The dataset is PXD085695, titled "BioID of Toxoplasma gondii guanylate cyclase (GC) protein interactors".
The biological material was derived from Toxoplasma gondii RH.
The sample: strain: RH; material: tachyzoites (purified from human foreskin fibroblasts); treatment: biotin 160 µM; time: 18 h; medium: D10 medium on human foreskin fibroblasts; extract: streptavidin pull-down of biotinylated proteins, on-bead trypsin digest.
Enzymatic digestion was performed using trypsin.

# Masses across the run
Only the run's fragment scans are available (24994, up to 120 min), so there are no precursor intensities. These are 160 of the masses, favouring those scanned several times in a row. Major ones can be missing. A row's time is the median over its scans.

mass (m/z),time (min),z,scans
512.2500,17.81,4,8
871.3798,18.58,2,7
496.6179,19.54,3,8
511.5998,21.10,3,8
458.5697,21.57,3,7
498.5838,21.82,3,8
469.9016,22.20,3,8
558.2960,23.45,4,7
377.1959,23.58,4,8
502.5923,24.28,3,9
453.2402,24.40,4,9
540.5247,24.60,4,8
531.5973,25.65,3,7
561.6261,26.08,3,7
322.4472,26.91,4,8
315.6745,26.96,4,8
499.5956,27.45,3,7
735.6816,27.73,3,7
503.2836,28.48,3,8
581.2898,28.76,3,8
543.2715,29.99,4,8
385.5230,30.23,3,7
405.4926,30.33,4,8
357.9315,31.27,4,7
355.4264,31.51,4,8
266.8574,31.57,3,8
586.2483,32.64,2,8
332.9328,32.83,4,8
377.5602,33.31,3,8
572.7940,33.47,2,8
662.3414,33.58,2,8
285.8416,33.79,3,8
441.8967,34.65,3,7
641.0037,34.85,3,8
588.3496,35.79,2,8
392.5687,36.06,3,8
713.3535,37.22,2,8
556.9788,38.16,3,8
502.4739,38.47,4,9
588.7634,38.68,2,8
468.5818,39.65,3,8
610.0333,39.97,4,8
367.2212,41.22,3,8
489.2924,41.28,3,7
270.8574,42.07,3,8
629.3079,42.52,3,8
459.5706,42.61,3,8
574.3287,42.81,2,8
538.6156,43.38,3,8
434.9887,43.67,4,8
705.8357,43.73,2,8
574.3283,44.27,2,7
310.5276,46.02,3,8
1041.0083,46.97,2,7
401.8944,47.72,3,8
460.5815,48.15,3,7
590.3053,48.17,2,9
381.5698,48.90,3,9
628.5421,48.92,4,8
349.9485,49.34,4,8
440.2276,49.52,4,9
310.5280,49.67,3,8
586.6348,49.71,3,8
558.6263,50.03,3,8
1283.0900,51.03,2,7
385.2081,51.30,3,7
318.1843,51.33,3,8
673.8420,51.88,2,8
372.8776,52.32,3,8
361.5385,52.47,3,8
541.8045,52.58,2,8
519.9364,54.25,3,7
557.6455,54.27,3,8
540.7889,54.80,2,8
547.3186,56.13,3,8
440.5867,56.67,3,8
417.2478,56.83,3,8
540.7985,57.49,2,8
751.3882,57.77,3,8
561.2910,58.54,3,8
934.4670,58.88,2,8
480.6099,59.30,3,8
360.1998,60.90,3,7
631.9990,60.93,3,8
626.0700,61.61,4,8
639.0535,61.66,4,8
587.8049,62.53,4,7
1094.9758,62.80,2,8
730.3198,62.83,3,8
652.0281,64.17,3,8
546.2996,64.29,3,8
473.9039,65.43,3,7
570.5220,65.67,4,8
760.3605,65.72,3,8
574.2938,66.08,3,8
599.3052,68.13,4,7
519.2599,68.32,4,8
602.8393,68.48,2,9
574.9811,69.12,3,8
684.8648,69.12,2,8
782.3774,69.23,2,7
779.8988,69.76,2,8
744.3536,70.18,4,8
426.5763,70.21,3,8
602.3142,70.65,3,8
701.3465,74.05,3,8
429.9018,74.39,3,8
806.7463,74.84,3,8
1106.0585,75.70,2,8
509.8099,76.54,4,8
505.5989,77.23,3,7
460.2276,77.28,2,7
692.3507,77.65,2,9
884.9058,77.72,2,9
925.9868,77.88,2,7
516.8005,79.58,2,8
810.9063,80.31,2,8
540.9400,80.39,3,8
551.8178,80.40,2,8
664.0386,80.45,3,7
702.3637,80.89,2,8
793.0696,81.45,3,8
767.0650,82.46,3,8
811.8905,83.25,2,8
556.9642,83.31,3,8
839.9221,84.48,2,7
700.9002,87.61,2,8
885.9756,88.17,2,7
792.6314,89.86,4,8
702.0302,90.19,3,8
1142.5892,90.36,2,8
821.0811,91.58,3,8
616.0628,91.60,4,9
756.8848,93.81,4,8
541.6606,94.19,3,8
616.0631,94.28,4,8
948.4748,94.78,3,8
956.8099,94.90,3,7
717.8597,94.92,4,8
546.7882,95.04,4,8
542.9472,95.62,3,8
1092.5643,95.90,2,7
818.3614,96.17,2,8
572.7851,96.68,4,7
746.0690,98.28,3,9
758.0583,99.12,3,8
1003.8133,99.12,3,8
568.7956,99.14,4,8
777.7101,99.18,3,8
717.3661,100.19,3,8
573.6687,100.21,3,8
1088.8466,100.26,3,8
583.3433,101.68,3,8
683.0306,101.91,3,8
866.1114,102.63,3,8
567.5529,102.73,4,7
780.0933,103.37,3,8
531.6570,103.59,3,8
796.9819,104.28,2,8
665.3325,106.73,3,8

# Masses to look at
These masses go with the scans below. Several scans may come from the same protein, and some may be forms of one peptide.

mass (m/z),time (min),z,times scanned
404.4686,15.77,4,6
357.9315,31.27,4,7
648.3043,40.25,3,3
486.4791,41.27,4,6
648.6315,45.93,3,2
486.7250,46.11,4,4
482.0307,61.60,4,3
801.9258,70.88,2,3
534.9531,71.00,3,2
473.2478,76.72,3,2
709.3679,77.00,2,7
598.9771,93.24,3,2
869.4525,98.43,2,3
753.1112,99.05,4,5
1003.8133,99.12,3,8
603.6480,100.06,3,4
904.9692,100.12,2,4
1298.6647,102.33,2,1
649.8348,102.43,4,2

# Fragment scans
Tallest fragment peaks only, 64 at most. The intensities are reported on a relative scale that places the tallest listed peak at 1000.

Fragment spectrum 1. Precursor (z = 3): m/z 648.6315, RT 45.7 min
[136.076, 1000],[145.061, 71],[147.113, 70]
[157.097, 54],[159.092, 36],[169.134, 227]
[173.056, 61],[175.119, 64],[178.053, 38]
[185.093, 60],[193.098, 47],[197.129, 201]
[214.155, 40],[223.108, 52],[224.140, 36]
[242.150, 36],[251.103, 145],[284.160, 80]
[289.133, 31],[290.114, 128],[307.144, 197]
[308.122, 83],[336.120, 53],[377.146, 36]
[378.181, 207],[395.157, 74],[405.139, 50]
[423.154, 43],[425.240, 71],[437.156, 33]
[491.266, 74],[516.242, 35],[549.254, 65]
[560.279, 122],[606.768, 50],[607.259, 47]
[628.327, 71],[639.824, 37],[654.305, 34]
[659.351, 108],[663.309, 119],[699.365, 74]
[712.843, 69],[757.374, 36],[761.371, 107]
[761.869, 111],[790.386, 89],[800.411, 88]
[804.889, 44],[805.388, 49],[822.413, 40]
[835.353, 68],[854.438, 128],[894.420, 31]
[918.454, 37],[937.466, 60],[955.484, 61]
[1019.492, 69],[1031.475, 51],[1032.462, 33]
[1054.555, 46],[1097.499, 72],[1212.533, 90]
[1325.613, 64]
Annotation: 136.08 (Imm-Y), 145.06 (a(2)), 147.11 (y(1)), 157.10 (int SP-CO), 169.13 (int PV-CO), 173.06 (b(2)), 185.09 (int SP), 197.13 (int PV), 223.11 (int YS-CO), 251.10 (int YS), 284.16 (int SPV), 289.13 (y(2)-H2O), 290.11 (y(2)-NH3), 307.14 (y(2)), 308.12 (a(3)), 336.12 (b(3)), 378.18 (y(3)), 395.16 (a(4)), 405.14 (b(4)-H2O), 423.15 (b(4)), 425.24 (int PVID), 491.27 (y(4)), 549.25 (y(9) 2+), 606.77 (y(10) 2+), 628.33 (y(5)), 654.31 (y(11)-H2O 2+), 663.31 (y(11) 2+), 699.37 (y(6)), 712.84 (y(12) 2+), 761.37 (y(13) 2+), 761.87 (y(13) 2+ 13C), 800.41 (y(7)), 804.89 (y(14) 2+), 805.39 (y(14) 2+ 13C), 937.47 (y(8)), 1097.50 (y(9)), 1212.53 (y(10)), 1325.61 (y(11))
Best match: N(+0.98)GYSPVIDC(+57.02)HTAHIAC(+57.02)K
Posterior probability: 98%
Could also be: -

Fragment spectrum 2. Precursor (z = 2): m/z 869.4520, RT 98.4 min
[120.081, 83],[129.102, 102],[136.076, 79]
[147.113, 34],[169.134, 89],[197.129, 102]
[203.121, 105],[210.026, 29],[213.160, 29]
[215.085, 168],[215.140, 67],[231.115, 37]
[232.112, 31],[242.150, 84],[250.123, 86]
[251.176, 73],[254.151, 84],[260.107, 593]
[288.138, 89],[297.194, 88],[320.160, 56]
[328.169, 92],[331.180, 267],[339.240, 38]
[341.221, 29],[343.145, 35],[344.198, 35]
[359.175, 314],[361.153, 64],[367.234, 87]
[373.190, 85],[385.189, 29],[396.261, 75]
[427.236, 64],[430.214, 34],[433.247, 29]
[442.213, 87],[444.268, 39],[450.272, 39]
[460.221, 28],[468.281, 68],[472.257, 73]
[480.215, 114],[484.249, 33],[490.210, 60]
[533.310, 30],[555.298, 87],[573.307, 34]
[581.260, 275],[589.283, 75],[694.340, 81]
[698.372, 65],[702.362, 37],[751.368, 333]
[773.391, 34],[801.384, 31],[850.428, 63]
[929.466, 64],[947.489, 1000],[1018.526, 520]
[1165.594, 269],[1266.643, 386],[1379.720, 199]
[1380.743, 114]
Annotation: 120.08 (Imm-F), 129.10 (y(1)-H2O), 147.11 (y(1)), 169.13 (int PV-CO), 197.13 (int PV), 203.12 (int MV-CO), 213.16 (int VL), 215.14 (int LT), 231.12 (int MV), 232.11 (a(3)), 250.12 (y(2)), 254.15 (int PVG), 260.11 (b(3)), 288.14 (int GMV), 320.16 (int TFA), 331.18 (a(4)), 344.20 (int MVL), 359.18 (b(4)), 361.15 (y(3)-H2O), 367.23 (int PVGL), 433.25 (int LTFA), 444.27 (a(5)), 468.28 (int PVGLT), 472.26 (b(5)), 480.22 (y(4)), 555.30 (b(6)-H2O), 573.31 (b(6)), 581.26 (y(5)), 694.34 (y(6)), 702.36 (b(7)-H2O), 751.37 (y(7)), 850.43 (y(8)), 947.49 (y(9)), 1018.53 (y(10)), 1165.59 (y(11)), 1266.64 (y(12)), 1379.72 (y(13))
Best match: AGMVLTFAPVGLTTECK
Posterior probability: 99%
Could also be: -

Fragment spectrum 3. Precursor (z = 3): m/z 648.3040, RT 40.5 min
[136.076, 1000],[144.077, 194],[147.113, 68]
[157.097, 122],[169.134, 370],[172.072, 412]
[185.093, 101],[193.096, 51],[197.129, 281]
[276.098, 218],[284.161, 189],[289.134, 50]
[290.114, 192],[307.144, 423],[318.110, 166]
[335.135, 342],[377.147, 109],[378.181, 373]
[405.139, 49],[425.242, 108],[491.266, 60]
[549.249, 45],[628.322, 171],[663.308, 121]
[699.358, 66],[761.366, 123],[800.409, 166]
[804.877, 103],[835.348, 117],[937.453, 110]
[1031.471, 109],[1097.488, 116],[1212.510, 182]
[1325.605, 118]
Against scan 1, the neutral mass is about 0.98 Da lighter. The peaks in common include scan 1's y(8), y(9), y(9) 2+, y(10), y(11), y(11) 2+, y(13) 2+ and y(14) 2+. Shifted by that mass: scan 1's b(2) to 172.07, b(3) to 335.14.
Annotation: 136.08 (Imm-Y), 144.08 (a(2)), 147.11 (y(1)), 157.10 (int SP-CO), 169.13 (int PV-CO), 172.07 (b(2)), 185.09 (int SP), 197.13 (int PV), 284.16 (int SPV), 289.13 (y(2)-H2O), 290.11 (y(2)-NH3), 307.14 (y(2)), 318.11 (b(3)-NH3), 335.14 (b(3)), 378.18 (y(3)), 405.14 (b(4)-NH3), 425.24 (int PVID), 491.27 (y(4)), 549.25 (y(9) 2+), 628.32 (y(5)), 663.31 (y(11) 2+), 699.36 (y(6)), 761.37 (y(13) 2+), 800.41 (y(7)), 804.88 (y(14) 2+), 937.45 (y(8)), 1097.49 (y(9)), 1212.51 (y(10)), 1325.61 (y(11))
Best match: NGYSPVIDC(+57.02)HTAHIAC(+57.02)K
Posterior probability: 99%
Could also be: -

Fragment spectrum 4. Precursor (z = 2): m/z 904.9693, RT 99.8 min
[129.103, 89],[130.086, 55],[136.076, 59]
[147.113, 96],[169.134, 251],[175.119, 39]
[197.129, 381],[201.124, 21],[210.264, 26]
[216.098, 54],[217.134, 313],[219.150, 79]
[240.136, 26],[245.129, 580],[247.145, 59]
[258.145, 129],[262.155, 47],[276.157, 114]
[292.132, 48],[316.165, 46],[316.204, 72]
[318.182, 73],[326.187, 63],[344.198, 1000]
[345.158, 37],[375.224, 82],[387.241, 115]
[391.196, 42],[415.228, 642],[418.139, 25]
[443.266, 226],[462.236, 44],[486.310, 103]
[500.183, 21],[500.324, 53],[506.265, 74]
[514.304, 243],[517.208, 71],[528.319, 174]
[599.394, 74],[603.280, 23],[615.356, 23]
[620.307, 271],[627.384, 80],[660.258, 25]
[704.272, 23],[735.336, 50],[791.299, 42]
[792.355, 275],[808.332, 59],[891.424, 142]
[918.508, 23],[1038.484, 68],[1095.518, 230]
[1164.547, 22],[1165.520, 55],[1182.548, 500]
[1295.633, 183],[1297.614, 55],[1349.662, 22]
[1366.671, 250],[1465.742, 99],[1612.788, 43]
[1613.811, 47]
Annotation: 129.10 (y(1)-H2O), 130.09 (y(1)-NH3), 147.11 (y(1)), 169.13 (a(2)), 197.13 (b(2)), 201.12 (int IS), 217.13 (int PF-CO), 219.15 (int FV-CO), 245.13 (int PF), 247.15 (int FV), 258.15 (y(2)-H2O), 276.16 (y(2)), 292.13 (int SGF), 316.20 (a(3)), 318.18 (int FVA), 326.19 (b(3)-H2O), 344.20 (b(3)), 345.16 (int NMV), 375.22 (y(3)), 391.20 (int SGFV), 418.14 (int GDNM), 443.27 (b(4)), 486.31 (a(5)), 506.27 (y(4)), 514.30 (b(5)), 528.32 (int PFVAI), 599.39 (a(6)), 603.28 (y(5)-NH3), 615.36 (int PFVAIS), 620.31 (y(5)), 627.38 (b(6)), 735.34 (y(6)), 792.36 (y(7)), 891.42 (y(8)), 918.51 (b(9)), 1038.48 (y(9)), 1095.52 (y(10)), 1164.55 (y(11)-H2O), 1165.52 (y(11)-NH3), 1182.55 (y(11)), 1295.63 (y(12)), 1366.67 (y(13)), 1465.74 (y(14))
Best match: VPFVAISGFVGDNMVEK
Posterior probability: 99%
Could also be: -

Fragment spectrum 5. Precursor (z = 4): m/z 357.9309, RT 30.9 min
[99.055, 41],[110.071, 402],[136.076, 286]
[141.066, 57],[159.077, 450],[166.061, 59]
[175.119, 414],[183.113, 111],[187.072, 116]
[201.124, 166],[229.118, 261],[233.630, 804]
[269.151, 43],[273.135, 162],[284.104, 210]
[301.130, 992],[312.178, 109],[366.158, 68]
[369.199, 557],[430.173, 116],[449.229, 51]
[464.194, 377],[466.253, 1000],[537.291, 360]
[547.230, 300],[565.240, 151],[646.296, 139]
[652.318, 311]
Annotation: 110.07 (Imm-H), 136.08 (Imm-Y), 159.08 (int DA-CO), 175.12 (y(1)), 183.11 (int TV-H2O), 187.07 (int DA), 201.12 (int TV), 229.12 (int ID), 233.63 (y(4) 2+), 269.15 (y(5) 2+), 273.14 (a(2)), 301.13 (b(2)), 312.18 (y(2)), 369.20 (y(3)), 449.23 (y(4)-NH3), 464.19 (b(3)), 466.25 (y(4)), 537.29 (y(5)), 547.23 (b(4)-H2O), 565.24 (b(4)), 646.30 (b(5)-H2O), 652.32 (y(6))
Best match: YHYTVIDAPGHR
Posterior probability: 99%
Could also be: -

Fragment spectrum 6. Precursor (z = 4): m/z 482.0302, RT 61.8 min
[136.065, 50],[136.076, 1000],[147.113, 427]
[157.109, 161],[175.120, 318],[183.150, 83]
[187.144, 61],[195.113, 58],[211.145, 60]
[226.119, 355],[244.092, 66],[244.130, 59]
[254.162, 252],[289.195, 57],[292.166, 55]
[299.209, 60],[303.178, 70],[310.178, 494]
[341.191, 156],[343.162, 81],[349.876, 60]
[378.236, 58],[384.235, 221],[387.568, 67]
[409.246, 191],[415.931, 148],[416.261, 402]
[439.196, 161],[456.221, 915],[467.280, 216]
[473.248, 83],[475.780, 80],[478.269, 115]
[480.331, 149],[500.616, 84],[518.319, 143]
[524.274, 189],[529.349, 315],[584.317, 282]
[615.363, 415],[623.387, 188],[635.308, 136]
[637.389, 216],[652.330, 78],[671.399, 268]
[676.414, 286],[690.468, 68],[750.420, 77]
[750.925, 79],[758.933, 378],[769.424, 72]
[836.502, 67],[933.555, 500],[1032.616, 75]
Annotation: 136.08 (Imm-Y), 147.11 (y(1)), 183.15 (int PL-CO), 211.15 (int PL), 244.09 (int QD), 244.13 (int DK), 254.16 (b(2)), 292.17 (y(2)-H2O), 310.18 (y(2)), 341.19 (b(3)), 343.16 (int QDV), 387.57 (b(10) 3+), 409.25 (y(3)), 439.20 (b(4)-NH3), 456.22 (b(4)), 475.78 (b(8) 2+), 480.33 (int PLRL), 524.27 (y(4)), 584.32 (b(5)), 635.31 (y(5)-NH3), 637.39 (b(11) 2+), 652.33 (y(5)), 671.40 (y(11) 2+), 690.47 (int PLRLPL), 750.42 (b(13)-NH3 2+), 750.93 (b(13)-NH3 2+ 13C), 758.93 (b(13) 2+)
Best match: RPSDKPLRLPLQDVYK
Posterior probability: 99%
Could also be: -

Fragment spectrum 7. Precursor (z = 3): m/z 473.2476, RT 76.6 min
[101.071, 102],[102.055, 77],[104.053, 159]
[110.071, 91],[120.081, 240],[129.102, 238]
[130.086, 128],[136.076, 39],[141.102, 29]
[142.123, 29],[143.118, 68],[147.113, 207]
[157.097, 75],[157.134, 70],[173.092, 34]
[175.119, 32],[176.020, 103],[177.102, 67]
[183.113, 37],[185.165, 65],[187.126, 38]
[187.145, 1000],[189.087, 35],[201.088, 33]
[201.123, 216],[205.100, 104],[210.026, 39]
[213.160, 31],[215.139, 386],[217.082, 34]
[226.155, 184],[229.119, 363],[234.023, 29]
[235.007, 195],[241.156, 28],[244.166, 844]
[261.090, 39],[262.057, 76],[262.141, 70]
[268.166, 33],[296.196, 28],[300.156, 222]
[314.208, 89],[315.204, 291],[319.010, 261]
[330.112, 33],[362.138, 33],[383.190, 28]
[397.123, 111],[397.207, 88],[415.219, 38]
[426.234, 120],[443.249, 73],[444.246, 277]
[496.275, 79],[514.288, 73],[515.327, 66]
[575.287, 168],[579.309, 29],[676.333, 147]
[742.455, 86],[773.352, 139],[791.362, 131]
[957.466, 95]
Annotation: 102.06 (Imm-E), 104.05 (Imm-M), 129.10 (y(1)-H2O), 130.09 (y(1)-NH3), 147.11 (y(1)), 173.09 (int EA-CO), 185.17 (int LV-CO), 187.15 (a(2)), 189.09 (int DT-CO), 201.09 (int EA), 201.12 (int VE-CO), 213.16 (int LV), 215.14 (b(2)), 217.08 (int DT), 226.16 (y(2)-H2O), 229.12 (int VE), 244.17 (y(2)), 261.09 (int ME), 296.20 (b(3)-H2O), 300.16 (int VEA), 314.21 (b(3)), 315.20 (y(3)), 362.14 (int TME), 426.23 (y(4)-H2O), 443.25 (b(4)), 444.25 (y(4)), 496.28 (b(5)-H2O), 514.29 (b(5)), 575.29 (y(5)), 676.33 (y(6)), 773.35 (y(7)-H2O), 791.36 (y(7)), 957.47 (y(9)-H2O)
Best match: TLVEALDTMEAPK
Posterior probability: 99%
Could also be: -

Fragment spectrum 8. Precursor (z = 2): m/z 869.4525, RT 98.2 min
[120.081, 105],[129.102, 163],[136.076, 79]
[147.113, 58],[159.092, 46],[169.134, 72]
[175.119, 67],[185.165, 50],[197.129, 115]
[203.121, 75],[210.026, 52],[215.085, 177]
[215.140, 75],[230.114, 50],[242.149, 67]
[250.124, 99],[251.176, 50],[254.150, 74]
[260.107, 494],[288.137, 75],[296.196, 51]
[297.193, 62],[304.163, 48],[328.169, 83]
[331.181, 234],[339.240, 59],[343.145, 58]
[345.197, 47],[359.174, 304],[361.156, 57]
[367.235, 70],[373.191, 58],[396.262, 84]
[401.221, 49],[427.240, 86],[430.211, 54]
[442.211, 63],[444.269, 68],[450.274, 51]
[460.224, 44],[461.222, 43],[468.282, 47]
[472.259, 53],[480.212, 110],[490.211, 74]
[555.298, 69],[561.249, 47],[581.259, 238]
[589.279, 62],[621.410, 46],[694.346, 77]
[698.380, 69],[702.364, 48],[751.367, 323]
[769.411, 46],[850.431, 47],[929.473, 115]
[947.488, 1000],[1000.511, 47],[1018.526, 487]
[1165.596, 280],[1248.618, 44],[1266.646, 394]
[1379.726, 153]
Same precursor as scan 2 and at about the same time. The peaks in common include that scan's y(6), y(7), y(8), y(9), y(10), y(11), y(12) and y(13).
Annotation: 120.08 (Imm-F), 129.10 (y(1)-H2O), 147.11 (y(1)), 169.13 (int PV-CO), 197.13 (int PV), 215.14 (int LT), 250.12 (y(2)), 254.15 (int PVG), 260.11 (b(3)), 288.14 (int GMV), 331.18 (a(4)), 359.17 (b(4)), 361.16 (y(3)-H2O), 367.24 (int PVGL), 401.22 (int GMVL), 468.28 (int PVGLT), 472.26 (b(5)), 480.21 (y(4)), 555.30 (b(6)-H2O), 581.26 (y(5)), 694.35 (y(6)), 702.36 (b(7)-H2O), 751.37 (y(7)), 850.43 (y(8)), 929.47 (y(9)-H2O), 947.49 (y(9)), 1000.51 (y(10)-H2O), 1018.53 (y(10)), 1165.60 (y(11)), 1266.65 (y(12)), 1379.73 (y(13))
Best match: AGMVLTFAPVGLTTECK
Posterior probability: 99%
Could also be: -

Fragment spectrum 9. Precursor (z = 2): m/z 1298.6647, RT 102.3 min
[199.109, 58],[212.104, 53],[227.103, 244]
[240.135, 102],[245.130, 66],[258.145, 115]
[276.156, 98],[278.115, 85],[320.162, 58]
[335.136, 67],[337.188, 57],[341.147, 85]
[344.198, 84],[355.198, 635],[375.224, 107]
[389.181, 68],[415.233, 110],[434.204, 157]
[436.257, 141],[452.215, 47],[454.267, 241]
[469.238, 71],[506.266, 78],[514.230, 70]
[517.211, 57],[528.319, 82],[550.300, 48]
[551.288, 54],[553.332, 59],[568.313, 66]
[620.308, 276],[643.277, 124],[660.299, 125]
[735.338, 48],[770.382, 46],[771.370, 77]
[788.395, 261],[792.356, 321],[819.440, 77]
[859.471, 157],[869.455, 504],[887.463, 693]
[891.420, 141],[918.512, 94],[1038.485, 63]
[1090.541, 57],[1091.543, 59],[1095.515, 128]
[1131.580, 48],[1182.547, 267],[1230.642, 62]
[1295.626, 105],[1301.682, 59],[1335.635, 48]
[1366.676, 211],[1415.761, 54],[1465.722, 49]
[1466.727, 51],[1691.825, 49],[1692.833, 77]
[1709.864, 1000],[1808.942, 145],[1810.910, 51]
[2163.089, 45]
Relative to scan 4, the neutral mass is about 787.39 Da heavier. Shared peaks include that scan's y(7), y(8), y(9), y(10), y(11), y(12), y(13) and y(14). Shifted by that mass: scan 4's b(3) to 1131.58 (b(10) here), b(4) to 1230.64 (b(11) here), b(5) to 1301.68 (b(12) here).
Annotation: 199.11 (int PE-CO), 212.10 (int NP), 227.10 (int PE), 245.13 (int PF), 258.15 (y(2)-H2O), 276.16 (y(2)), 278.12 (int YN), 320.16 (b(3)), 335.14 (int GYN), 337.19 (int PEK-H2O), 341.15 (int NPE), 344.20 (int VPF), 355.20 (int PEK), 375.22 (y(3)), 415.23 (int PFVA), 434.20 (b(4)), 454.27 (int PEKV), 469.24 (int NPEK), 506.27 (y(4)), 514.23 (b(5)-NH3), 528.32 (int PFVAI), 620.31 (y(5)), 643.28 (b(6)-NH3), 660.30 (b(6)), 735.34 (y(6)), 770.38 (b(7)-H2O), 771.37 (b(7)-NH3), 788.40 (b(7)), 792.36 (y(7)), 859.47 (a(8)), 869.46 (b(8)-H2O), 887.46 (b(8)), 891.42 (y(8)), 1038.49 (y(9)), 1095.52 (y(10)), 1131.58 (b(10)), 1182.55 (y(11)), 1230.64 (b(11)), 1295.63 (y(12)), 1301.68 (b(12)), 1366.68 (y(13)), 1465.72 (y(14)), 1466.73 (y(14) 13C), 1691.83 (y(16)-H2O), 1692.83 (y(16)-NH3), 1709.86 (y(16)), 1808.94 (y(17)), 2163.09 (y(20))
Best match: VGYNPEKVPFVAISGFVGDNMVEK
Posterior probability: 99%
Could also be: -

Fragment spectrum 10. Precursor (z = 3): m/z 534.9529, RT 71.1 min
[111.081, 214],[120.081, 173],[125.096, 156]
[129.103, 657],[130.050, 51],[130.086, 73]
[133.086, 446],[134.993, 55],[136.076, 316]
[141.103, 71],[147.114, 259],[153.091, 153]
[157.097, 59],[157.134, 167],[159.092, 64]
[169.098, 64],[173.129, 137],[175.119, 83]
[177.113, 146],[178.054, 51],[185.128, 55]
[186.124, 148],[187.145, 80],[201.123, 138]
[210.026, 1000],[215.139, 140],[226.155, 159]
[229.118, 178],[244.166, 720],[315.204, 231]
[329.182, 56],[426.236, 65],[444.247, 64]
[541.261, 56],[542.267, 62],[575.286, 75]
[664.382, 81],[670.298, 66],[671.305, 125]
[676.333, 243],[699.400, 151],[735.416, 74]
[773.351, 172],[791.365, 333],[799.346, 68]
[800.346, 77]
Compared with scan 7, this peptide measures about 185.12 Da heavier. Shared peaks include that scan's y(1), y(2), y(3), y(4), y(5), y(6) and y(7). Shifted by that mass: that scan's b(5) to 699.40 (b(7) here).
Annotation: 129.10 (y(1)-H2O), 130.09 (y(1)-NH3), 147.11 (y(1)), 169.10 (b(2)-NH3), 186.12 (b(2)), 226.16 (y(2)-H2O), 244.17 (y(2)), 315.20 (y(3)), 426.24 (y(4)-H2O), 444.25 (y(4)), 575.29 (y(5)), 676.33 (y(6)), 699.40 (b(7)), 773.35 (y(7)-H2O), 791.37 (y(7))
Best match: GKTLVEALDTMEAPK
Posterior probability: 99%
Could also be: -

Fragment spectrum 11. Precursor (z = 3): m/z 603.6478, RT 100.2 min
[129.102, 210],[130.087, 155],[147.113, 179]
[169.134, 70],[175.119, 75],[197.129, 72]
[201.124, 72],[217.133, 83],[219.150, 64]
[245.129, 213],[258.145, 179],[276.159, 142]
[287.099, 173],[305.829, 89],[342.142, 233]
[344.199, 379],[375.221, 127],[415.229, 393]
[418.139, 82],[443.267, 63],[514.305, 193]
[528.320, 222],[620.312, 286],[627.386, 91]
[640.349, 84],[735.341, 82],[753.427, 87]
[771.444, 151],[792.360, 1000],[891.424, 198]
The same neutral mass as scan 4, at another charge and at about the same time. The peaks in common include that scan's b(6), y(1), y(2), y(3), y(5), y(6), y(7) and y(8).
Annotation: 129.10 (y(1)-H2O), 130.09 (y(1)-NH3), 147.11 (y(1)), 169.13 (a(2)), 197.13 (b(2)), 201.12 (int IS), 217.13 (int PF-CO), 245.13 (int PF), 258.15 (y(2)-H2O), 276.16 (y(2)), 287.10 (int GDN), 344.20 (b(3)), 375.22 (y(3)), 418.14 (int GDNM), 443.27 (b(4)), 514.31 (b(5)), 528.32 (int PFVAI), 620.31 (y(5)), 627.39 (b(6)), 735.34 (y(6)), 753.43 (b(8)-H2O), 771.44 (b(8)), 792.36 (y(7)), 891.42 (y(8))
Best match: VPFVAISGFVGDNMVEK
Posterior probability: 98%
Could also be: -

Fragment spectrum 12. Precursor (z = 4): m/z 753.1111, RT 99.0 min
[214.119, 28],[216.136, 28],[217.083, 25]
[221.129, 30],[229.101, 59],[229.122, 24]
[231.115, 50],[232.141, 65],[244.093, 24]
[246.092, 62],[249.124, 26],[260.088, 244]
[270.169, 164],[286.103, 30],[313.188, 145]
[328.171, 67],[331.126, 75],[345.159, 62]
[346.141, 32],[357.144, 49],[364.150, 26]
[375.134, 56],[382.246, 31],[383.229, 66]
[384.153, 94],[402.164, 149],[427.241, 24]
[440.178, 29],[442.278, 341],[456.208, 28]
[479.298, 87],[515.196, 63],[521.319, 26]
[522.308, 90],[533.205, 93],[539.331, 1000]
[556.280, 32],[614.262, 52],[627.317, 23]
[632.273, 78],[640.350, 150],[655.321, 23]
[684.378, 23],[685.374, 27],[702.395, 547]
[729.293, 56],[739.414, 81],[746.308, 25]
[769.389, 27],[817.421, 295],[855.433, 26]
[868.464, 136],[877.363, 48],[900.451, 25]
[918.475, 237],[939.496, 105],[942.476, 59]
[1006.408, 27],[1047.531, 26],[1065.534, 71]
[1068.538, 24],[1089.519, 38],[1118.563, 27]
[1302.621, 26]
Annotation: 214.12 (int VN), 216.14 (int SK), 217.08 (int TD), 221.13 (int FT-CO), 229.10 (int PM), 231.12 (int MV), 232.14 (y(2)), 244.09 (int GDA), 246.09 (int NM), 249.12 (int FT), 260.09 (b(3)), 270.17 (y(5) 2+), 313.19 (int PSK), 328.17 (int PMV), 331.13 (b(4)), 345.16 (int MVN), 346.14 (int FTD-H2O), 364.15 (int FTD), 375.13 (int NME), 384.15 (b(5)-H2O), 402.16 (b(5)), 427.24 (int PMVV), 442.28 (y(4)), 515.20 (b(6)-H2O), 522.31 (y(5)-NH3), 533.21 (b(6)), 539.33 (y(5)), 556.28 (int PMVVE), 614.26 (b(7)-H2O), 627.32 (int PMVVEA), 632.27 (b(7)), 640.35 (int PSKPMV), 685.37 (y(6)-NH3), 702.40 (y(6)), 729.29 (b(8)-NH3), 817.42 (y(7)), 877.36 (b(9)), 918.48 (y(8)), 1006.41 (b(10)), 1047.53 (y(9)-H2O), 1065.53 (y(9)), 1118.56 (y(10)-H2O)
Best match: SGDAAMVNMEPSKPMVVEAFTDYPPLGR
Posterior probability: 99%
Could also be: -

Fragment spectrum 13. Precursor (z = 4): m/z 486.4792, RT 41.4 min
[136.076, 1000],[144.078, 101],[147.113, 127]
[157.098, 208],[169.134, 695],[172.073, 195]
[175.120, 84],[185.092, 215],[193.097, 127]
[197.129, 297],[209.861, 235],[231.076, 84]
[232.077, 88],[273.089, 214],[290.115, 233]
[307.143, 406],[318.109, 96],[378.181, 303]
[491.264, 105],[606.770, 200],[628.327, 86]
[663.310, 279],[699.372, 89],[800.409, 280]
The same neutral mass as scan 3, in a different charge state. The peaks in common include that scan's y(1), y(2), y(3), y(4), y(5), y(6), y(7) and y(11) 2+.
Annotation: 136.08 (Imm-Y), 144.08 (a(2)), 147.11 (y(1)), 157.10 (int SP-CO), 169.13 (int PV-CO), 172.07 (b(2)), 185.09 (int SP), 197.13 (int PV), 232.08 (int AC(+57.02)), 290.12 (y(2)-NH3), 307.14 (y(2)), 318.11 (b(3)-NH3), 378.18 (y(3)), 491.26 (y(4)), 606.77 (y(10) 2+), 628.33 (y(5)), 663.31 (y(11) 2+), 699.37 (y(6)), 800.41 (y(7))
Best match: NGYSPVIDC(+57.02)HTAHIAC(+57.02)K
Posterior probability: 99%
Could also be: -

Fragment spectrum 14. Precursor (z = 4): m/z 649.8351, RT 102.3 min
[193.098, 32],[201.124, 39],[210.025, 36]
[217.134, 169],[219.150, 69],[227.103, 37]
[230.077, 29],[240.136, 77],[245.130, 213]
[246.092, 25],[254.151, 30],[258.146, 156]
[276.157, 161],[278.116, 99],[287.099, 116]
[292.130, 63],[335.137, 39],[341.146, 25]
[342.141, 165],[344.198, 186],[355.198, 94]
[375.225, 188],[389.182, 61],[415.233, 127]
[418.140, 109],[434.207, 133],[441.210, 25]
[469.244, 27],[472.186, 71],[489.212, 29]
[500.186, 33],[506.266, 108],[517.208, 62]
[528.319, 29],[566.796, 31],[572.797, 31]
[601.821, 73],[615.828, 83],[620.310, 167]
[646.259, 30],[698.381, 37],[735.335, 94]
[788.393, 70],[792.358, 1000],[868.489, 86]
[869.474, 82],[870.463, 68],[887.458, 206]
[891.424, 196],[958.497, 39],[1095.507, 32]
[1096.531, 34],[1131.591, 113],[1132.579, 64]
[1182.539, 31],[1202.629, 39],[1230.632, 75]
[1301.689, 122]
The same neutral mass as scan 9, in a different charge state and at about the same time. The peaks in common include that scan's y(3), y(4), y(5), y(6), y(7), y(8), y(10) and y(11).
Annotation: 201.12 (int IS), 217.13 (int PF-CO), 227.10 (int PE), 230.08 (int DN), 245.13 (int PF), 246.09 (int NM), 258.15 (y(2)-H2O), 276.16 (y(2)), 278.12 (int YN), 287.10 (int GDN), 292.13 (int SGF), 335.14 (int GYN), 341.15 (int NPE), 344.20 (int VPF), 355.20 (int PEK), 375.23 (y(3)), 415.23 (int PFVA), 418.14 (int GDNM), 434.21 (b(4)), 469.24 (int NPEK), 506.27 (y(4)), 528.32 (int PFVAI), 615.83 (b(11) 2+), 620.31 (y(5)), 735.34 (y(6)), 788.39 (b(7)), 792.36 (y(7)), 887.46 (b(8)), 891.42 (y(8)), 1095.51 (y(10)), 1131.59 (b(10)), 1182.54 (y(11)), 1230.63 (b(11)), 1301.69 (b(12))
Best match: VGYNPEKVPFVAISGFVGDNMVEK
Posterior probability: 99%
Could also be: -

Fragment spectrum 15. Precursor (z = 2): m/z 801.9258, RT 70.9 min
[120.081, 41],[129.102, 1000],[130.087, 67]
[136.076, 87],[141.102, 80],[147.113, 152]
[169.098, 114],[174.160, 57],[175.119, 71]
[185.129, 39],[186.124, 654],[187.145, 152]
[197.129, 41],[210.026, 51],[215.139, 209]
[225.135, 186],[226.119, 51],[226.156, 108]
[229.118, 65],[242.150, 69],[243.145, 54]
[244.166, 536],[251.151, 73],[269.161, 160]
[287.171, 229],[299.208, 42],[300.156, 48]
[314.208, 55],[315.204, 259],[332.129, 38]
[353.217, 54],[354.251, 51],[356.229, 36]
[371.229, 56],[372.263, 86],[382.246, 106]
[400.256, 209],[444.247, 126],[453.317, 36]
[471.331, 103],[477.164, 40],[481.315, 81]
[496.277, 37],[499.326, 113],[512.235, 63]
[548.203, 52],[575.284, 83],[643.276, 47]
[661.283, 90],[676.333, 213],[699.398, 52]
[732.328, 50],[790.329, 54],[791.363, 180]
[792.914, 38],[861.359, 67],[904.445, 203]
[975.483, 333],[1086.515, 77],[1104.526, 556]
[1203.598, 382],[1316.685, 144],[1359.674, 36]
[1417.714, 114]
The same neutral mass as scan 10, at another charge and at about the same time. The peaks in common include scan 10's b(7), y(1), y(2), y(3), y(4), y(5), y(6) and y(7).
Annotation: 129.10 (y(1)-H2O), 130.09 (y(1)-NH3), 147.11 (y(1)), 169.10 (b(2)-NH3), 185.13 (int AL), 186.12 (b(2)), 187.15 (int TL-CO), 197.13 (int TL-H2O), 215.14 (int TL), 226.16 (y(2)-H2O), 229.12 (int VE), 244.17 (y(2)), 269.16 (b(3)-H2O), 287.17 (b(3)), 300.16 (int VEA), 314.21 (int TLV), 315.20 (y(3)), 332.13 (int MEA), 372.26 (a(4)), 382.25 (b(4)-H2O), 400.26 (b(4)), 444.25 (y(4)), 471.33 (a(5)), 477.16 (int DTME), 481.32 (b(5)-H2O), 499.33 (b(5)), 575.28 (y(5)), 676.33 (y(6)), 699.40 (b(7)), 791.36 (y(7)), 792.91 (p-H2O 2+), 904.45 (y(8)), 975.48 (y(9)), 1086.52 (y(10)-H2O), 1104.53 (y(10)), 1203.60 (y(11)), 1316.69 (y(12)), 1359.67 (b(13)), 1417.71 (y(13))
Best match: GKTLVEALDTMEAPK
Posterior probability: 99%
Could also be: -

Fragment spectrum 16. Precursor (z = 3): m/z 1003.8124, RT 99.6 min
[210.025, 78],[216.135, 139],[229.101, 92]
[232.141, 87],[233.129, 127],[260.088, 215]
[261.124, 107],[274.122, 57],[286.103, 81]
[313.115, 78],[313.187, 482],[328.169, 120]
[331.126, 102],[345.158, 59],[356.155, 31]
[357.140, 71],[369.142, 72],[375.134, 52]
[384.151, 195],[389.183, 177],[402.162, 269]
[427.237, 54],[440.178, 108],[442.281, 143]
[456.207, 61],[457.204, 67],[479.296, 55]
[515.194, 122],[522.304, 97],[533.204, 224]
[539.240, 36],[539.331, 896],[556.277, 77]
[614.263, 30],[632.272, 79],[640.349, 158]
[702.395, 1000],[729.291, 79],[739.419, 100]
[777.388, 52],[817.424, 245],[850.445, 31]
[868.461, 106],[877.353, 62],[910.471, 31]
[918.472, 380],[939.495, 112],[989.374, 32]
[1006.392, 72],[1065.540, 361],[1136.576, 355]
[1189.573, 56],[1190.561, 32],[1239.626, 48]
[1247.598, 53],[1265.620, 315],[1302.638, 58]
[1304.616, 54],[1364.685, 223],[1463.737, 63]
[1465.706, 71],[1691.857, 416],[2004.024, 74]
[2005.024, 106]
The same neutral mass as scan 12, in a different charge state. The peaks in common include scan 12's b(10), y(2), y(4), y(5), y(6), y(7), y(8) and y(9).
Annotation: 216.14 (int SK), 229.10 (int PM), 232.14 (y(2)), 233.13 (int YP-CO), 260.09 (b(3)), 261.12 (int YP), 274.12 (int AAM), 313.12 (b(4)-H2O), 313.19 (int PSK), 328.17 (int PMV), 331.13 (b(4)), 345.16 (int MVN), 375.13 (int NME), 384.15 (b(5)-H2O), 402.16 (b(5)), 427.24 (int PMVV), 442.28 (y(4)), 515.19 (b(6)-H2O), 522.30 (y(5)-NH3), 533.20 (b(6)), 539.33 (y(5)), 556.28 (int PMVVE), 614.26 (b(7)-H2O), 632.27 (b(7)), 640.35 (int PSKPMV), 702.40 (y(6)), 729.29 (b(8)-NH3), 817.42 (y(7)), 877.35 (b(9)), 910.47 (y(16) 2+), 918.47 (y(8)), 989.37 (b(10)-NH3), 1006.39 (b(10)), 1065.54 (y(9)), 1136.58 (y(10)), 1189.57 (y(21) 2+), 1247.60 (y(11)-H2O), 1265.62 (y(11)), 1364.69 (y(12)), 1691.86 (y(15)), 2004.02 (y(18)), 2005.02 (y(18) 13C)
Best match: SGDAAMVNMEPSKPMVVEAFTDYPPLGR
Posterior probability: 99%
Could also be: -

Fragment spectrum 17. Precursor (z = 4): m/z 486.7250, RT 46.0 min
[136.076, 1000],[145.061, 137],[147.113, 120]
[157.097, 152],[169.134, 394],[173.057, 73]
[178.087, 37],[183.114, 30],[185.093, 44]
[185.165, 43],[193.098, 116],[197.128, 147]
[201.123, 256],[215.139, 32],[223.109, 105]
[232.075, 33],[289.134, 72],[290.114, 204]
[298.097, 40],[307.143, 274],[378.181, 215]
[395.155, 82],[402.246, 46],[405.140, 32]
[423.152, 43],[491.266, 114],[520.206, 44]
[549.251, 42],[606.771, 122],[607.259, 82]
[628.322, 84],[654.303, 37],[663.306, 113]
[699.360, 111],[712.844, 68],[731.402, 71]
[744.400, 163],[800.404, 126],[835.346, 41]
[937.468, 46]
Same neutral mass as scan 1, at another charge and at about the same time. Shared peaks include scan 1's y(5), y(6), y(7), y(8), y(9) 2+, y(10) 2+, y(11) 2+ and y(12) 2+.
Annotation: 136.08 (Imm-Y), 145.06 (a(2)), 147.11 (y(1)), 157.10 (int SP-CO), 169.13 (int PV-CO), 173.06 (b(2)), 185.09 (int SP), 197.13 (int PV), 232.08 (int AC(+57.02)), 289.13 (y(2)-H2O), 290.11 (y(2)-NH3), 298.10 (int C(+57.02)H), 307.14 (y(2)), 378.18 (y(3)), 395.16 (a(4)), 405.14 (b(4)-H2O), 423.15 (b(4)), 491.27 (y(4)), 520.21 (b(5)), 549.25 (y(9) 2+), 606.77 (y(10) 2+), 628.32 (y(5)), 654.30 (y(11)-H2O 2+), 663.31 (y(11) 2+), 699.36 (y(6)), 712.84 (y(12) 2+), 800.40 (y(7)), 937.47 (y(8))
Best match: N(+0.98)GYSPVIDC(+57.02)HTAHIAC(+57.02)K
Posterior probability: 98%
Could also be: -

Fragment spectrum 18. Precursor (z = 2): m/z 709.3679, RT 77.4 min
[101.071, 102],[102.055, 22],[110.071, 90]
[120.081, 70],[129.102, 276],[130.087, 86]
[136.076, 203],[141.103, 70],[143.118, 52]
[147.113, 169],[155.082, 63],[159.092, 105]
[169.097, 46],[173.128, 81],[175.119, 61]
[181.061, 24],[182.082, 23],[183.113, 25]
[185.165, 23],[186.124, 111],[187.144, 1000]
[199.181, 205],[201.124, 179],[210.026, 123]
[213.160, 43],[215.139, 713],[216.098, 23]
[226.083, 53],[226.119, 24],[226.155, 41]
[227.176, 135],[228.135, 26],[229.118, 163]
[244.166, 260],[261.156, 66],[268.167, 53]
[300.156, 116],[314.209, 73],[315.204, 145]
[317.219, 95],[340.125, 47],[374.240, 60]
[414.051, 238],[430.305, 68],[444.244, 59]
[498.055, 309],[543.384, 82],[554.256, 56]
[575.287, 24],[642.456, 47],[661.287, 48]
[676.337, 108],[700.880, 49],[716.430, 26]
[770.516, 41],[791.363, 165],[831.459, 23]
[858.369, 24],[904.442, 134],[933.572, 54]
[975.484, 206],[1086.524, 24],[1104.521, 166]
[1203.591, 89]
The same neutral mass as scan 7, at another charge. Shared peaks include scan 7's b(3), y(1), y(2), y(3), y(4), y(5), y(6) and y(7).
Annotation: 102.06 (Imm-E), 129.10 (y(1)-H2O), 130.09 (y(1)-NH3), 141.10 (int AP-CO), 147.11 (y(1)), 169.10 (int AP), 185.17 (int LV-CO), 187.14 (a(2)), 201.12 (int VE-CO), 213.16 (int LV), 215.14 (b(2)), 226.16 (y(2)-H2O), 229.12 (int VE), 244.17 (y(2)), 300.16 (int VEA), 314.21 (b(3)), 315.20 (y(3)), 444.24 (y(4)), 575.29 (y(5)), 676.34 (y(6)), 791.36 (y(7)), 904.44 (y(8)), 975.48 (y(9)), 1086.52 (y(10)-H2O), 1104.52 (y(10)), 1203.59 (y(11))
Best match: TLVEALDTMEAPK
Posterior probability: 99%
Could also be: -

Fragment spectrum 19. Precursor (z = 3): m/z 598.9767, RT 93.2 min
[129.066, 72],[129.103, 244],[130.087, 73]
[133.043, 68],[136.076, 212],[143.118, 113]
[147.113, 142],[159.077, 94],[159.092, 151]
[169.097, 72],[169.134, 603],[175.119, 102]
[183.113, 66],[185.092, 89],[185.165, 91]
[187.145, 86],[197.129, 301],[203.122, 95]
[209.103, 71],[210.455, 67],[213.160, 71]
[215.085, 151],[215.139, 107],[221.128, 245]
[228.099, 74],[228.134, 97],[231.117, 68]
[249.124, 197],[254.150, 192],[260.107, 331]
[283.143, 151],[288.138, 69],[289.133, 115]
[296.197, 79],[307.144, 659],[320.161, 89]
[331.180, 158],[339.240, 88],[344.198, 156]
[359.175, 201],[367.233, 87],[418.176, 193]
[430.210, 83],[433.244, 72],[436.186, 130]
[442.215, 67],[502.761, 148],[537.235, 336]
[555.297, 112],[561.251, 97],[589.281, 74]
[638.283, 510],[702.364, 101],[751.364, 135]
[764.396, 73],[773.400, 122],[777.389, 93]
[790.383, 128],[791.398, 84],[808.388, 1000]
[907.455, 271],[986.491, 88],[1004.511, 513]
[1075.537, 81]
Relative to scan 8, the neutral mass is about 57.02 Da heavier. Shared peaks include that scan's b(3), b(4) and y(1). Moved by the same mass: that scan's y(2) to 307.14, y(4) to 537.24, y(5) to 638.28, y(6) to 751.36, y(7) to 808.39.
Annotation: 129.07 (b(2)), 129.10 (y(1)-H2O), 130.09 (y(1)-NH3), 133.04 (Imm-C(cam)), 147.11 (y(1)), 169.10 (int AP), 169.13 (int PV-CO), 185.17 (int VL-CO), 187.15 (int LT-CO), 197.13 (int PV), 203.12 (int MV-CO), 213.16 (int VL), 215.14 (int LT), 221.13 (int TF-CO), 231.12 (int MV), 249.12 (int TF), 254.15 (int PVG), 260.11 (b(3)), 288.14 (int GMV), 289.13 (y(2)-H2O), 307.14 (y(2)), 320.16 (int TFA), 331.18 (a(4)), 344.20 (int MVL), 359.18 (b(4)), 367.23 (int PVGL), 418.18 (y(3)-H2O), 433.24 (int LTFA), 436.19 (y(3)), 502.76 (y(9) 2+), 537.24 (y(4)), 555.30 (b(6)-H2O), 638.28 (y(5)), 702.36 (b(7)-H2O), 751.36 (y(6)), 773.40 (b(8)-H2O), 790.38 (y(7)-H2O), 808.39 (y(7)), 907.46 (y(8)), 986.49 (y(9)-H2O), 1004.51 (y(9)), 1075.54 (y(10))
Best match: AGMVLTFAPVGLTTEC(+57.02)K
Posterior probability: 99%
Could also be: -

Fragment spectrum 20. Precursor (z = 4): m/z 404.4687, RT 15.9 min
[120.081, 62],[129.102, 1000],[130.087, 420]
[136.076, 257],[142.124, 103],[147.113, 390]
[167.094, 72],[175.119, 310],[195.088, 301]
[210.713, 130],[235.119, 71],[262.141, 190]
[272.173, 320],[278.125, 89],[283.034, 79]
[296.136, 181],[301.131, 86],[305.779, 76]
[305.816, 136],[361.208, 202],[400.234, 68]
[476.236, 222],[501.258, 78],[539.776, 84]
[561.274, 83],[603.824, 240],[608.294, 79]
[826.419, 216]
Annotation: 120.08 (Imm-F), 175.12 (y(1)), 539.78 (b(10) 2+), 561.27 (y(10)-H2O 2+), 603.82 (b(11) 2+)
Best match: KVTFSLDTADKFSR
Posterior probability: 60%
Could also be: -

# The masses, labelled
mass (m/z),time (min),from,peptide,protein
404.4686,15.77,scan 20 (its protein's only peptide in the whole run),KVTFSLDTADKFSR (uncertain),"Uncharacterized protein (A0A125YLN6), if the peptide is right (rests on one peptide)"
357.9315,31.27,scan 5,YHYTVIDAPGHR,Elongation factor 1-alpha (A0A0F7US18)
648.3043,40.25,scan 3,NGYSPVIDC(+57.02)HTAHIAC(+57.02)K,Elongation factor 1-alpha (A0A0F7US18)
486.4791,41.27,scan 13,NGYSPVIDC(+57.02)HTAHIAC(+57.02)K,Elongation factor 1-alpha (A0A0F7US18)
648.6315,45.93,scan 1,N(+0.98)GYSPVIDC(+57.02)HTAHIAC(+57.02)K,Elongation factor 1-alpha (A0A0F7US18)
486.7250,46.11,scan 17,N(+0.98)GYSPVIDC(+57.02)HTAHIAC(+57.02)K,Elongation factor 1-alpha (A0A0F7US18)
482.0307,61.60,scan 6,RPSDKPLRLPLQDVYK,Elongation factor 1-alpha (A0A0F7US18)
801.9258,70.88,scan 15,GKTLVEALDTMEAPK,Elongation factor 1-alpha (A0A0F7US18)
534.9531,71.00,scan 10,GKTLVEALDTMEAPK,Elongation factor 1-alpha (A0A0F7US18)
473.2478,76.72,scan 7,TLVEALDTMEAPK,Elongation factor 1-alpha (A0A0F7US18)
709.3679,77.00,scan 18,TLVEALDTMEAPK,Elongation factor 1-alpha (A0A0F7US18)
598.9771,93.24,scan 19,AGMVLTFAPVGLTTEC(+57.02)K,Elongation factor 1-alpha (A0A0F7US18)
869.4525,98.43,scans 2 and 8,AGMVLTFAPVGLTTECK,Elongation factor 1-alpha (A0A0F7US18)
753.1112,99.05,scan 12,SGDAAMVNMEPSKPMVVEAFTDYPPLGR,Elongation factor 1-alpha (A0A0F7US18)
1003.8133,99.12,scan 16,SGDAAMVNMEPSKPMVVEAFTDYPPLGR,Elongation factor 1-alpha (A0A0F7US18)
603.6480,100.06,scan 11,VPFVAISGFVGDNMVEK,Elongation factor 1-alpha (A0A0F7US18)
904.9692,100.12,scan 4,VPFVAISGFVGDNMVEK,Elongation factor 1-alpha (A0A0F7US18)
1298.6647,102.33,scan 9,VGYNPEKVPFVAISGFVGDNMVEK,Elongation factor 1-alpha (A0A0F7US18)
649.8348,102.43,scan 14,VGYNPEKVPFVAISGFVGDNMVEK,Elongation factor 1-alpha (A0A0F7US18)

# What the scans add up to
- Scans 1, 2, 3, 4, 5, 6, 7, 8, 9, 10, 11, 12, 13, 14, 15, 16, 17, 18 and 19: 9 peptides of Elongation factor 1-alpha (BN1205_013060, A0A0F7US18). These scans cover residues 85-96, 179-202, 211-241, 260-276, 341-357 and 382-409 of its 448 residues.